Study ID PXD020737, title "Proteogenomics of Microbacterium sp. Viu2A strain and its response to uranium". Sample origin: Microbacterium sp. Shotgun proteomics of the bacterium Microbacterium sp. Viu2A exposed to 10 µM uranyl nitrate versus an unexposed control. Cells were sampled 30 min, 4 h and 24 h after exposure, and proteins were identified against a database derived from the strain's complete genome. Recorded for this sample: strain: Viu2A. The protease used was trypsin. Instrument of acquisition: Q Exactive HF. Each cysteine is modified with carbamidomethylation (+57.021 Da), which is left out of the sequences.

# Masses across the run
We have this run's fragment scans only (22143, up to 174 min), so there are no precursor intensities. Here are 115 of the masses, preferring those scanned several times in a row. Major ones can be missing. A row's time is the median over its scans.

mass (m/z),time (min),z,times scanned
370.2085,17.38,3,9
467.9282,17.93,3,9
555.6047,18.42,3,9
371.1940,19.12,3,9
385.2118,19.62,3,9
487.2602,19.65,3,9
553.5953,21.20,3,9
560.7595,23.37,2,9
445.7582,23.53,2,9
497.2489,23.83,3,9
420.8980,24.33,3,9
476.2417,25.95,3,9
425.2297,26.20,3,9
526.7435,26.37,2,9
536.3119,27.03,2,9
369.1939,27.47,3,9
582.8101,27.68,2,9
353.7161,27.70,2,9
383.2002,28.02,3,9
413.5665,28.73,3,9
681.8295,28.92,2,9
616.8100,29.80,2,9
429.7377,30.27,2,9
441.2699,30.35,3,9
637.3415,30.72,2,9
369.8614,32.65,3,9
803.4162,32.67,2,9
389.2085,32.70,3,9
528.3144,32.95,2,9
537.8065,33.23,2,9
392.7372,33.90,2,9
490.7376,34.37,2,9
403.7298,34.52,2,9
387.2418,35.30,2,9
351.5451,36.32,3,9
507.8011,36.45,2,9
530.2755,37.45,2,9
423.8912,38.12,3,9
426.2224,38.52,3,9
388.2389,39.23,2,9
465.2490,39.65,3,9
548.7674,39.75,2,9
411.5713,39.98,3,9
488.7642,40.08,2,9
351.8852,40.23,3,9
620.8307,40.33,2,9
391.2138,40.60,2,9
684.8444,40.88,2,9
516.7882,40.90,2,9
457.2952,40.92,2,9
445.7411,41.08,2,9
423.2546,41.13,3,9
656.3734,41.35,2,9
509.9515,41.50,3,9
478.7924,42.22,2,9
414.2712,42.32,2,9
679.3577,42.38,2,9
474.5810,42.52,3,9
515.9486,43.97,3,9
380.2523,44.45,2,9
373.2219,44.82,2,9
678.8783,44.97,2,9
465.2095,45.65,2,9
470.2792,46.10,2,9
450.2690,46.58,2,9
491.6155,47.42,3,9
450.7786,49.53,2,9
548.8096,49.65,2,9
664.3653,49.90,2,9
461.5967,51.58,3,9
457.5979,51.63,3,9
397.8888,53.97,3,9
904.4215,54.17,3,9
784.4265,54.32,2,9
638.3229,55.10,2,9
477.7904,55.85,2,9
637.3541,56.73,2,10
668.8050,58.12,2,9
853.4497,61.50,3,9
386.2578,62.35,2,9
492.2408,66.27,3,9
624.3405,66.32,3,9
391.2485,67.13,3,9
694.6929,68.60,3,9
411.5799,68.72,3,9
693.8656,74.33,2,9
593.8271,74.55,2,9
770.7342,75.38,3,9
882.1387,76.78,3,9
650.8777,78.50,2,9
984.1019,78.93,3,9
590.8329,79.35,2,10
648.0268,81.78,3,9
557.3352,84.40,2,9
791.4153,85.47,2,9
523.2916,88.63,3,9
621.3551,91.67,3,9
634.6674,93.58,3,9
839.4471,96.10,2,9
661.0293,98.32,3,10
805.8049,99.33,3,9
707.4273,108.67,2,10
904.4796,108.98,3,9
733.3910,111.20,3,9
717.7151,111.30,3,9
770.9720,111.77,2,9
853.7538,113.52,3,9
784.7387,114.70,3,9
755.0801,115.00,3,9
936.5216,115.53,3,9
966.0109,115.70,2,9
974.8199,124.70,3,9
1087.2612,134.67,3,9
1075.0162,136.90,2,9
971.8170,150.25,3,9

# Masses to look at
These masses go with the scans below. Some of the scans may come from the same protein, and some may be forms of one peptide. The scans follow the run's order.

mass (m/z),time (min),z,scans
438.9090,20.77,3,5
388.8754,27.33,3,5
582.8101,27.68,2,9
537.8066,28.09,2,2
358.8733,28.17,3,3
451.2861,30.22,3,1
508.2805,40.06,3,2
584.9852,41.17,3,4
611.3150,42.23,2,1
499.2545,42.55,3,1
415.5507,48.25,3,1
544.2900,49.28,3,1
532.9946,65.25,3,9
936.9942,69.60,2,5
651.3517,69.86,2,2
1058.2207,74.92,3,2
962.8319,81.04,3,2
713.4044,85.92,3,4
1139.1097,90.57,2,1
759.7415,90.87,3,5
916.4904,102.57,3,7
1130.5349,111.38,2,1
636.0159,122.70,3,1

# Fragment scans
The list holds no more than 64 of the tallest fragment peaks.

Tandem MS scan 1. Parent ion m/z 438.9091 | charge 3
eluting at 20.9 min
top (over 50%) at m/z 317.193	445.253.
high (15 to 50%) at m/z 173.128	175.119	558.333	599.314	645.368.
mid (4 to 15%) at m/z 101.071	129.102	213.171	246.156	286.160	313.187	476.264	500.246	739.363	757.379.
Interpretation: GGEKQVASIQAAR, confident, 99%
From: 50S ribosomal protein L9 (rplI, A0ACD4B6M7, Microbacterium maritypicum)
Fragment assignments: {"101.071": "imm Q", "175.119": "y1", "246.156": "y2", "313.187": "internal-IQA", "317.193": "y3", "445.253": "y4", "500.246": "b5", "558.333": "y5", "599.314": "b6", "645.368": "y6", "757.379": "b8"}

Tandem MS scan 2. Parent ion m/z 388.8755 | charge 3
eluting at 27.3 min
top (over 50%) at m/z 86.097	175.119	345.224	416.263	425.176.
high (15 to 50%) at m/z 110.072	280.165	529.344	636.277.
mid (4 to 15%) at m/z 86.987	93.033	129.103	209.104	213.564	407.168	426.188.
Interpretation: HAESPNLAAVR, confident, 99%
From: Magnesium and cobalt transport protein CorA (NMQ05_00795, A0ACD4B5Y4, Microbacterium maritypicum)
Fragment assignments: {"86.097": "imm L/I", "110.072": "imm H", "175.119": "y1", "209.104": "b2", "345.224": "y3", "407.168": "b4-18", "416.263": "y4", "425.176": "b4", "529.344": "y5", "636.277": "b6"}

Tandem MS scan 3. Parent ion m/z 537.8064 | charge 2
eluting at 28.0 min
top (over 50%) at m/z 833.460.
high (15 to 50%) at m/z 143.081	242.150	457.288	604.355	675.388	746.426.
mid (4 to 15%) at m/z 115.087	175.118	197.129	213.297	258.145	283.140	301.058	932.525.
Interpretation: AAVSAAFPGKR, confident, 99%
From: Xaa-Pro aminopeptidase (F6W70_05575, A0AAD3ZZT5, Microbacterium maritypicum)
Fragment assignments: {"115.087": "a2", "143.081": "b2", "175.118": "y1", "242.150": "b3", "258.145": "internal-AVS", "457.288": "y4", "604.355": "y5", "675.388": "y6", "746.426": "y7", "833.460": "y8", "932.525": "y9"}

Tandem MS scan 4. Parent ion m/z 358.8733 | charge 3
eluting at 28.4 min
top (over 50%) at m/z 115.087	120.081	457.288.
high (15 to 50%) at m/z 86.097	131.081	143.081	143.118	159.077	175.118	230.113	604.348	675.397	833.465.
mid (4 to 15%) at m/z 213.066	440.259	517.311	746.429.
Same neutral mass as scan 3, in a different charge state and at about the same time. Shared peaks include scan 3's b2, y1, y4, y5, y6, y7 and y8.
Interpretation: AAVSAAFPGKR, confident, 99%
From: Xaa-Pro aminopeptidase (F6W70_05575, A0AAD3ZZT5, Microbacterium maritypicum)
Fragment assignments: {"115.087": "a2", "120.081": "imm F", "131.081": "internal-SA-28", "143.081": "b2", "159.077": "internal-SA", "175.118": "y1", "230.113": "internal-SAA", "440.259": "y4-17", "457.288": "y4", "604.348": "y5", "675.397": "y6", "746.429": "y7", "833.465": "y8"}

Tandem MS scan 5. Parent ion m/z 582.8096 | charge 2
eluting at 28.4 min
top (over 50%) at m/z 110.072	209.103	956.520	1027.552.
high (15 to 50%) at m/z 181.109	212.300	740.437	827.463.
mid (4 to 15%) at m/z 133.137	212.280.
Interpretation: HAESPNLAAVR, fairly confident, 90%
From: Magnesium and cobalt transport protein CorA (NMQ05_00795, A0ACD4B5Y4, Microbacterium maritypicum)
Fragment assignments: {"110.072": "imm H", "181.109": "a2", "209.103": "b2", "740.437": "y7", "827.463": "y8", "956.520": "y9", "1027.552": "y10"}

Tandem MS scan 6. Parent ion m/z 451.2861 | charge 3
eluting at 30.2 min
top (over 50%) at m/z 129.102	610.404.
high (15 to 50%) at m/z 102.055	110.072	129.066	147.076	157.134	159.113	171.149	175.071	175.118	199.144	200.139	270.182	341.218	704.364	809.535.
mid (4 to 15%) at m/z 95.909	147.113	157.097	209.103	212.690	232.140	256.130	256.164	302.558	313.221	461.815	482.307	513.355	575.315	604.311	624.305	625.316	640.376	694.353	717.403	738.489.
Interpretation: SSVGVIAKPPIRK, confident, 99%
From: Dihydrolipoamide acetyltransferase component of pyruvate dehydrogenase complex (MLI01_03260, A0A4Y4B106, Microbacterium maritypicum)
Fragment assignments: {"129.102": "y1-18", "147.076": "a2", "147.113": "y1", "175.071": "b2", "200.139": "y3-17(2+)", "256.130": "b3-18", "256.164": "internal-VGV", "270.182": "internal-GVI", "313.221": "internal-IAK", "341.218": "internal-GVIA", "461.815": "y8(2+)", "513.355": "y4", "610.404": "y5", "809.535": "y7"}

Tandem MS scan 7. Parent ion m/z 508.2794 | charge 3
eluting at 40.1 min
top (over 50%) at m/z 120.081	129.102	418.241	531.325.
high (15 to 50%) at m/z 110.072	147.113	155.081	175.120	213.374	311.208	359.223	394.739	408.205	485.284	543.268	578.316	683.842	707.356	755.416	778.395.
Interpretation: ARKELFAEGISSSK, fairly confident, 90%
From: GMP reductase (guaB1, A0AAD3ZZP7, Microbacterium maritypicum)
Fragment assignments: {"120.081": "imm F", "129.102": "y1-18", "147.113": "y1", "408.205": "y4", "485.284": "b4", "578.316": "y6", "707.356": "y7", "778.395": "y8"}

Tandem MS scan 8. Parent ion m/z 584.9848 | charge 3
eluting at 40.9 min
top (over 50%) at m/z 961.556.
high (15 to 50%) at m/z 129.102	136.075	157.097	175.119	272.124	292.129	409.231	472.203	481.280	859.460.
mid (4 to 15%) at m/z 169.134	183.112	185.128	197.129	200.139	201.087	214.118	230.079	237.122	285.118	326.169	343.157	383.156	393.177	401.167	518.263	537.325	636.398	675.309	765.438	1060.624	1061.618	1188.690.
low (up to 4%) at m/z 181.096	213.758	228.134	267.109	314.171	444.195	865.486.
Interpretation: VGGSTYQVPVEVKPHR, confident, 99%
From: 30S ribosomal protein S7 (rpsG, A0ACD4B4C4, Microbacterium maritypicum)
Fragment assignments: {"129.102": "a2", "136.075": "imm Y", "157.097": "b2", "169.134": "internal-VP-28", "175.119": "y1", "197.129": "internal-VP", "200.139": "internal-QV-28", "214.118": "b3", "228.134": "internal-QV", "292.129": "internal-YQ", "326.169": "internal-PVE", "393.177": "internal-TYQ", "409.231": "y3", "481.280": "y8(2+)", "537.325": "y4", "636.398": "y5", "675.309": "b7-18", "765.438": "y6", "961.556": "y8", "1060.624": "y9", "1188.690": "y10"}

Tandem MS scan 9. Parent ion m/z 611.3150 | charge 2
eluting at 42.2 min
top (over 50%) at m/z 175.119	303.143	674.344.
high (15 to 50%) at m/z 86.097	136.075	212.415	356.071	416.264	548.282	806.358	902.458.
Interpretation: YRIDEELQR, confident, 99%
From: Magnesium and cobalt transport protein CorA (NMQ05_00795, A0ACD4B5Y4, Microbacterium maritypicum)
Fragment assignments: {"86.097": "imm L/I", "136.075": "imm Y", "175.119": "y1", "303.143": "b2-17", "416.264": "y3", "548.282": "b4", "674.344": "y5", "806.358": "b6", "902.458": "y7"}

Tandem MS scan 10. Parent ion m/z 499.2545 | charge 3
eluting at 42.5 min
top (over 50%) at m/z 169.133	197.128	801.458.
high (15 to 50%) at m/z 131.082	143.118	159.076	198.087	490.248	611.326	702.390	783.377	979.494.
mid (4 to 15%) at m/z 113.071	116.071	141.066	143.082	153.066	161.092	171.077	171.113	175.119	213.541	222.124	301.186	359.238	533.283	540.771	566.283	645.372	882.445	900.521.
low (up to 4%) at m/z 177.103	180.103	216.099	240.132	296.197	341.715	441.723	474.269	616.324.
Interpretation: GTGLSTPVGDHDLAR, confident, 99%
From: Aminopeptidase (MLI01_27680, A0A4Y4BD97, Microbacterium maritypicum)
Fragment assignments: {"131.082": "a2", "141.066": "b2-18", "159.076": "b2", "175.119": "y1", "198.087": "b3-18", "216.099": "b3", "359.238": "y3", "441.723": "y8(2+)", "474.269": "y4", "490.248": "y9(2+)", "540.771": "y10(2+)", "611.326": "y5", "783.377": "y7", "882.445": "y8", "979.494": "y9"}

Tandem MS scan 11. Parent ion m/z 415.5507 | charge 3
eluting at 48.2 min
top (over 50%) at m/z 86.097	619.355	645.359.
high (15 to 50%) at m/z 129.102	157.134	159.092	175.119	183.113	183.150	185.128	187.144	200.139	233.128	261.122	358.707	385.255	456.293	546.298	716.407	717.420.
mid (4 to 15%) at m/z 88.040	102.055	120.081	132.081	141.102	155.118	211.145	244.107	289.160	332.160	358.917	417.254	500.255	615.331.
Interpretation: NIEGWVEKNR, confident, 99%
From: Bifunctional protein GlmU (glmU, A0AAD3ZY69, Microbacterium maritypicum)
Fragment assignments: {"86.097": "imm L/I", "102.055": "imm E", "159.092": "imm W", "175.119": "y1", "200.139": "a2", "289.160": "y2", "417.254": "y3", "500.255": "y8-18(2+)", "546.298": "y4", "645.359": "y5"}
Probable co-eluting peptide: IPYAPIR [z=2] - b2 211.145, y3 385.255, y4 456.293, y5 619.355, y6 716.407

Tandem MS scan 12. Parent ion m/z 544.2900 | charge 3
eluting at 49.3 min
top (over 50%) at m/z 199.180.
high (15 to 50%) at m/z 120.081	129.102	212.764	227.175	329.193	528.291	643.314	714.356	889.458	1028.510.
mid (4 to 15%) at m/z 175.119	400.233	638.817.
Interpretation: LLQTFADKADQAPGR, confident, 99%
From: Ribosome small subunit-dependent GTPase A (rsgA, A0ACD4B227, Microbacterium maritypicum)
Fragment assignments: {"120.081": "imm F", "175.119": "y1", "199.180": "a2", "227.175": "b2", "329.193": "y3", "400.233": "y4", "528.291": "y5", "638.817": "y12(2+)", "643.314": "y6", "714.356": "y7", "1028.510": "y10"}

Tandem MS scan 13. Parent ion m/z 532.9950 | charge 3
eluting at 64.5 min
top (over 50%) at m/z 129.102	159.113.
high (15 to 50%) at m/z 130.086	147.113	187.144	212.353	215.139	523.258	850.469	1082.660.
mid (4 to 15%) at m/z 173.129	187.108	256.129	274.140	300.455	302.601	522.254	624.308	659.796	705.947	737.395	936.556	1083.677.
Interpretation: SVSIKPLEDRIVIK, fairly confident, 90%
From: Co-chaperone GroES (groES, A0ACD4B8W6, Microbacterium maritypicum)
Fragment assignments: {"129.102": "y1-18", "130.086": "y1-17", "147.113": "y1", "159.113": "a2", "187.108": "b2", "256.129": "b3-18", "274.140": "b3", "1082.660": "y9"}

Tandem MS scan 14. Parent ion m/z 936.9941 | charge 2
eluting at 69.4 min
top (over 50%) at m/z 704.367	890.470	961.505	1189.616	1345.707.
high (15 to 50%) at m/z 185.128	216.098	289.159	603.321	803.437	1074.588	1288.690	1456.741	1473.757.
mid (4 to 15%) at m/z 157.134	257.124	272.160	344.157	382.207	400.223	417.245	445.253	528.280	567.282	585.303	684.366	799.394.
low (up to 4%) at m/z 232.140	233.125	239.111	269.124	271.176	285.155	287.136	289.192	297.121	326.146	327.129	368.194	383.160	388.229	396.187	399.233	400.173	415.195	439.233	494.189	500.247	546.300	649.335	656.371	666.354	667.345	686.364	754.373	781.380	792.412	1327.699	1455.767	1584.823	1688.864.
Interpretation: LASQQGVDLASVTGTGVGGR, confident, 99%
From: Dihydrolipoamide acetyltransferase component of pyruvate dehydrogenase complex (MLI01_19820, A0A4Y4BAF7, Microbacterium maritypicum)
Fragment assignments: {"157.134": "a2", "185.128": "b2", "216.098": "internal-SQ", "232.140": "y2", "257.124": "internal-QQ", "269.124": "internal-ASQ-18", "272.160": "b3", "285.155": "internal-QGV", "287.136": "internal-ASQ", "289.159": "y3", "326.146": "internal-SQQ-18", "344.157": "internal-SQQ", "382.207": "b4-18", "388.229": "y4", "400.223": "b4", "415.195": "internal-ASQQ", "445.253": "y5", "528.280": "b5", "546.300": "y6", "567.282": "b6-18", "585.303": "b6", "603.321": "y7", "656.371": "a7", "666.354": "b7-18", "667.345": "b7-17", "684.366": "b7", "686.364": "y8-18", "704.367": "y8", "781.380": "b8-18", "792.412": "y17-18(2+)", "799.394": "b8", "803.437": "y9", "890.470": "y10", "961.505": "y11", "1074.588": "y12", "1189.616": "y13", "1288.690": "y14", "1345.707": "y15", "1455.767": "y16-18", "1456.741": "y16-17", "1473.757": "y16", "1584.823": "b17", "1688.864": "y18"}

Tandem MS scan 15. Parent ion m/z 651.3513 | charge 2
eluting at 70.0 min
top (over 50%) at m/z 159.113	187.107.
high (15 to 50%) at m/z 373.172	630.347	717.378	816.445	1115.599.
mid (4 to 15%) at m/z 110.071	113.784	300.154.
Interpretation: SVADIVSPDSLAK, fairly confident, 90%
From: Fe-S cluster assembly protein HesB (PWF71_15500, A0AAJ6AML5, Microbacterium maritypicum)
Fragment assignments: {"159.113": "a2", "187.107": "b2", "300.154": "internal-ADI", "373.172": "b4", "630.347": "y6", "717.378": "y7", "816.445": "y8", "1115.599": "y11"}

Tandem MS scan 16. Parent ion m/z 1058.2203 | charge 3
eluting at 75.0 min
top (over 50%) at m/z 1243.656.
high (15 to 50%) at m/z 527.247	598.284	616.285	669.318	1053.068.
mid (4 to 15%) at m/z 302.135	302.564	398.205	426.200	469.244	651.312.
Interpretation: AAETATAAPAAAAPAPAPLEVSPLRGTTQPMSR, tentative, 60%
From: Dihydrolipoamide acetyltransferase component of pyruvate dehydrogenase complex (MLI01_19820, A0A4Y4BAF7, Microbacterium maritypicum), if the peptide is right
Fragment assignments: {"302.135": "internal-AET", "426.200": "b5-18", "527.247": "b6-18", "598.284": "b7-18", "616.285": "b7", "669.318": "b8-18", "1053.068": "y20(2+)", "1243.656": "y11"}

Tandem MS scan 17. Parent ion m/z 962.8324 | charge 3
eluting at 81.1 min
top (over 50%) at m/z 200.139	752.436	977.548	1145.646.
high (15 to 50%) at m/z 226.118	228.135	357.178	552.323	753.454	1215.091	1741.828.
Interpretation: NIETPEWGTVREETVPAPQPAPAGLAR, tentative, 60%
From: Dihydrolipoamide acetyltransferase component of pyruvate dehydrogenase complex (MLI01_03260, A0A4Y4B106, Microbacterium maritypicum), if the peptide is right
Fragment assignments: {"200.139": "a2", "226.118": "internal-PQ", "228.135": "b2", "357.178": "b3", "752.436": "y8", "977.548": "y10", "1145.646": "y12", "1741.828": "b15"}

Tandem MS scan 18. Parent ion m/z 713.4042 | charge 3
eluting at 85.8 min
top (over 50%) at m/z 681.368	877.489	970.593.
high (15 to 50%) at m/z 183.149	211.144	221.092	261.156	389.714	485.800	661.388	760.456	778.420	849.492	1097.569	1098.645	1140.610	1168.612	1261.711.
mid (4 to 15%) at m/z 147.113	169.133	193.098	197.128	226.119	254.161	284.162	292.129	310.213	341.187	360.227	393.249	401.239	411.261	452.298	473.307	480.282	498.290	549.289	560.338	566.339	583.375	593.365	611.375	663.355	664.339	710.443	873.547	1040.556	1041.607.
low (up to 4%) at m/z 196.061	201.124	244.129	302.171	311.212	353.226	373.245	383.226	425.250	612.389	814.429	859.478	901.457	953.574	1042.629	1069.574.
Interpretation: RPVVNDPVYGAPIVTSLVNK, confident, 99%
From: 30S ribosomal protein S7 (rpsG, A0ACD4B4C4, Microbacterium maritypicum)
Fragment assignments: {"147.113": "y1", "169.133": "internal-PV-28", "183.149": "internal-PI-28", "193.098": "internal-YG-28", "197.128": "internal-PV", "201.124": "internal-VT", "211.144": "internal-PI", "221.092": "internal-YG", "226.119": "internal-GAP", "244.129": "y2-17", "254.161": "b2", "261.156": "y2", "284.162": "internal-TSL-18", "292.129": "internal-YGA", "302.171": "internal-TSL", "310.213": "internal-PIV", "341.187": "b6(2+)", "353.226": "b3", "360.227": "y3", "389.714": "b7(2+)", "401.239": "internal-IVTS", "411.261": "internal-PIVT", "452.298": "b4", "473.307": "y4", "485.800": "y9(2+)", "498.290": "internal-PIVTS", "549.289": "b10(2+)", "560.338": "y5", "566.339": "b5", "611.375": "internal-PIVTSL", "661.388": "y6", "663.355": "b6-18", "664.339": "b6-17", "681.368": "b6", "760.456": "y7", "778.420": "b7", "849.492": "a8", "859.478": "b8-18", "873.547": "y8", "877.489": "b8", "953.574": "y9-17", "970.593": "y9", "1040.556": "b9", "1069.574": "a10", "1097.569": "b10", "1098.645": "y11", "1140.610": "a11", "1168.612": "b11", "1261.711": "y12"}

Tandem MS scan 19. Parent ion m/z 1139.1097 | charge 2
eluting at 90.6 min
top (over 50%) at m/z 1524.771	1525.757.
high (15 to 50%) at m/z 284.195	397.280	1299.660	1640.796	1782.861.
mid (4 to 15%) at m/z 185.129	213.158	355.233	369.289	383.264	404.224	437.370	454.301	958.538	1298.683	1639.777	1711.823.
Interpretation: LAVLVAADPEPQDQVVEVAGTR, fairly confident, 90%
From: Fe-S cluster assembly protein HesB (NMQ05_11975, A0ACD4B2H7, Microbacterium maritypicum)
Fragment assignments: {"185.129": "b2", "213.158": "internal-VL", "284.195": "b3", "355.233": "internal-LVAA", "369.289": "a4", "383.264": "internal-AVLV", "397.280": "b4", "404.224": "y4", "958.538": "y9", "1298.683": "y12", "1524.771": "y14", "1639.777": "y15"}

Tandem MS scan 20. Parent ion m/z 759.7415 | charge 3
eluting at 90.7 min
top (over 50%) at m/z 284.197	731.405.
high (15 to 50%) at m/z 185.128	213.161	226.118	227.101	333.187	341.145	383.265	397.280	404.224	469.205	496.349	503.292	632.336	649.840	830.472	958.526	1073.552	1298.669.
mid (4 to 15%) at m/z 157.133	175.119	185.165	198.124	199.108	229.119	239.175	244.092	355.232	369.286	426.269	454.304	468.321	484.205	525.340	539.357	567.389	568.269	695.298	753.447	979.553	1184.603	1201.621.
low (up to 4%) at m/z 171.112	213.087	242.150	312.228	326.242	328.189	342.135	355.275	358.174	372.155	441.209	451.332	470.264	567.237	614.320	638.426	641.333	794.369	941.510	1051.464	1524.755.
Same neutral mass as scan 19, at another charge and at about the same time. Recurring here: that scan's b2, b3, b4, y4, y9, y12 and y14.
Interpretation: LAVLVAADPEPQDQVVEVAGTR, confident, 99%
From: Fe-S cluster assembly protein HesB (NMQ05_11975, A0ACD4B2H7, Microbacterium maritypicum)
Fragment assignments: {"157.133": "a2", "171.112": "internal-AV", "175.119": "y1", "185.128": "b2", "185.165": "internal-VL-28", "198.124": "internal-PQ-28", "199.108": "internal-PE-28", "213.087": "internal-DP", "213.161": "internal-VL", "226.118": "internal-PQ", "227.101": "internal-PE", "229.119": "internal-VE", "242.150": "internal-VAA", "244.092": "internal-QD", "284.197": "b3", "312.228": "internal-VLV", "328.189": "internal-VVE", "333.187": "y3", "341.145": "internal-PQD", "355.232": "internal-LVAA", "369.286": "a4", "383.265": "internal-AVLV", "397.280": "b4", "404.224": "y4", "469.205": "internal-PQDQ", "496.349": "b5", "503.292": "y5", "567.237": "internal-PEPQD", "567.389": "b6", "568.269": "internal-PQDQV", "614.320": "y6-18", "632.336": "y6", "638.426": "b7", "641.333": "y12-17(2+)", "649.840": "y12(2+)", "695.298": "internal-PEPQDQ", "731.405": "y7", "753.447": "b8", "830.472": "y8", "941.510": "y9-17", "958.526": "y9", "979.553": "b10", "1073.552": "y10", "1184.603": "y11-17", "1201.621": "y11", "1298.669": "y12", "1524.755": "y14"}

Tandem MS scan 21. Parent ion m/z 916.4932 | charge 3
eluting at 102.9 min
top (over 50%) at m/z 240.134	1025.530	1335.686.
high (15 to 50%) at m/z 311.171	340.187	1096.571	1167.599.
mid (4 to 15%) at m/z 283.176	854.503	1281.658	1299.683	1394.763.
Interpretation: VKAELIEATEAGSLPAAAPLEFSAAYK, tentative, 60%
From: Polyribonucleotide nucleotidyltransferase (pnp, A0A4Y4B6L8, Microbacterium maritypicum), if the peptide is right
Fragment assignments: {"240.134": "internal-PAA", "311.171": "internal-PAAA", "340.187": "internal-PLE", "854.503": "b8", "1025.530": "y9", "1096.571": "y10", "1167.599": "y11", "1281.658": "b13-18", "1299.683": "b13", "1335.686": "y13", "1394.763": "b14-18"}

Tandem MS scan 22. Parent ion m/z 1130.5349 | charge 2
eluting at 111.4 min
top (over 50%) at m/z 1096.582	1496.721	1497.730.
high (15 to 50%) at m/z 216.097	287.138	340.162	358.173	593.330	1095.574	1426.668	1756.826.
Interpretation: SAGAAFCVAESNPELYLDFAK, fairly confident, 90%
From: DsbA family protein (NMQ05_14485, A0ACD4B497, Microbacterium maritypicum)
Fragment assignments: {"216.097": "b3", "287.138": "b4", "340.162": "b5-18", "358.173": "b5", "593.330": "y5", "1095.574": "y9", "1096.582": "y9 M+1", "1496.721": "y13"}

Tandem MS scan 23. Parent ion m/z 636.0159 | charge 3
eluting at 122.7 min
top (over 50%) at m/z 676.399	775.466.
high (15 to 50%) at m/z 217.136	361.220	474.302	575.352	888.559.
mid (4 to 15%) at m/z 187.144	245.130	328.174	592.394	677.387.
Interpretation: MLTLTDNASAIVTTLVSR, fairly confident, 90%
From: Fe-S cluster assembly protein HesB (NMQ05_11975, A0ACD4B2H7, Microbacterium maritypicum)
Fragment assignments: {"217.136": "a2", "245.130": "b2", "361.220": "y3", "474.302": "y4", "575.352": "y5", "676.399": "y6", "775.466": "y7", "888.559": "y8"}

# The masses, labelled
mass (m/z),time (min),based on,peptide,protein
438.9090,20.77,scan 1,GGEKQVASIQAAR,rplI
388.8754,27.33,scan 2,HAESPNLAAVR,Magnesium and cobalt transport protein CorA (A0ACD4B5Y4)
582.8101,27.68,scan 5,HAESPNLAAVR,Magnesium and cobalt transport protein CorA (A0ACD4B5Y4)
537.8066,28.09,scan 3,AAVSAAFPGKR,Xaa-Pro aminopeptidase (A0AAD3ZZT5)
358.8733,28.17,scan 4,AAVSAAFPGKR,Xaa-Pro aminopeptidase (A0AAD3ZZT5)
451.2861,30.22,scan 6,SSVGVIAKPPIRK,Dihydrolipoamide acetyltransferase component of pyruvate dehydrogenase complex (A0A4Y4B106)
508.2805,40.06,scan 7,ARKELFAEGISSSK,guaB1
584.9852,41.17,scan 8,VGGSTYQVPVEVKPHR,rpsG
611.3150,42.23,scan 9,YRIDEELQR,Magnesium and cobalt transport protein CorA (A0ACD4B5Y4)
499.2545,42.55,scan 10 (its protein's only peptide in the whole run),GTGLSTPVGDHDLAR,Aminopeptidase (A0A4Y4BD97) (rests on one peptide)
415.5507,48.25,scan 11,NIEGWVEKNR,glmU
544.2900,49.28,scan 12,LLQTFADKADQAPGR,rsgA
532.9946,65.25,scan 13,SVSIKPLEDRIVIK,groES
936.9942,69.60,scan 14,LASQQGVDLASVTGTGVGGR,Dihydrolipoamide acetyltransferase component of pyruvate dehydrogenase complex (A0A4Y4BAF7)
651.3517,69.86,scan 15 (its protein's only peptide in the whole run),SVADIVSPDSLAK,Fe-S cluster assembly protein HesB (A0AAJ6AML5) (rests on one peptide)
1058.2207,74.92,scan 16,AAETATAAPAAAAPAPAPLEVSPLRGTTQPMSR (uncertain),"Dihydrolipoamide acetyltransferase component of pyruvate dehydrogenase complex (A0A4Y4BAF7), if the peptide is right"
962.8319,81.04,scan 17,NIETPEWGTVREETVPAPQPAPAGLAR (uncertain),"Dihydrolipoamide acetyltransferase component of pyruvate dehydrogenase complex (A0A4Y4B106), if the peptide is right"
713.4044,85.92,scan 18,RPVVNDPVYGAPIVTSLVNK,rpsG
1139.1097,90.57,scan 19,LAVLVAADPEPQDQVVEVAGTR,Fe-S cluster assembly protein HesB (A0ACD4B2H7)
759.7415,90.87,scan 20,LAVLVAADPEPQDQVVEVAGTR,Fe-S cluster assembly protein HesB (A0ACD4B2H7)
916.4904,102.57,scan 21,VKAELIEATEAGSLPAAAPLEFSAAYK (uncertain),"pnp, if the peptide is right"
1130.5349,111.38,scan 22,SAGAAFCVAESNPELYLDFAK,DsbA family protein (A0ACD4B497)
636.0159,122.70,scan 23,MLTLTDNASAIVTTLVSR,Fe-S cluster assembly protein HesB (A0ACD4B2H7)

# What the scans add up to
- Scans 2, 5 and 9: 2 peptides of Magnesium and cobalt transport protein CorA (NMQ05_00795, A0ACD4B5Y4, Microbacterium maritypicum). These scans cover residues 115-125 and 217-225 of its 334 residues.
- Scans 8 and 18: 2 peptides of 30S ribosomal protein S7 (rpsG, A0ACD4B4C4, Microbacterium maritypicum). These scans cover residues 10-29 and 80-95 of its 156 residues.
- Scans 19, 20 and 23: 2 peptides of Fe-S cluster assembly protein HesB (NMQ05_11975, A0ACD4B2H7, Microbacterium maritypicum). These scans cover residues 1-18 and 43-64 of its 99 residues.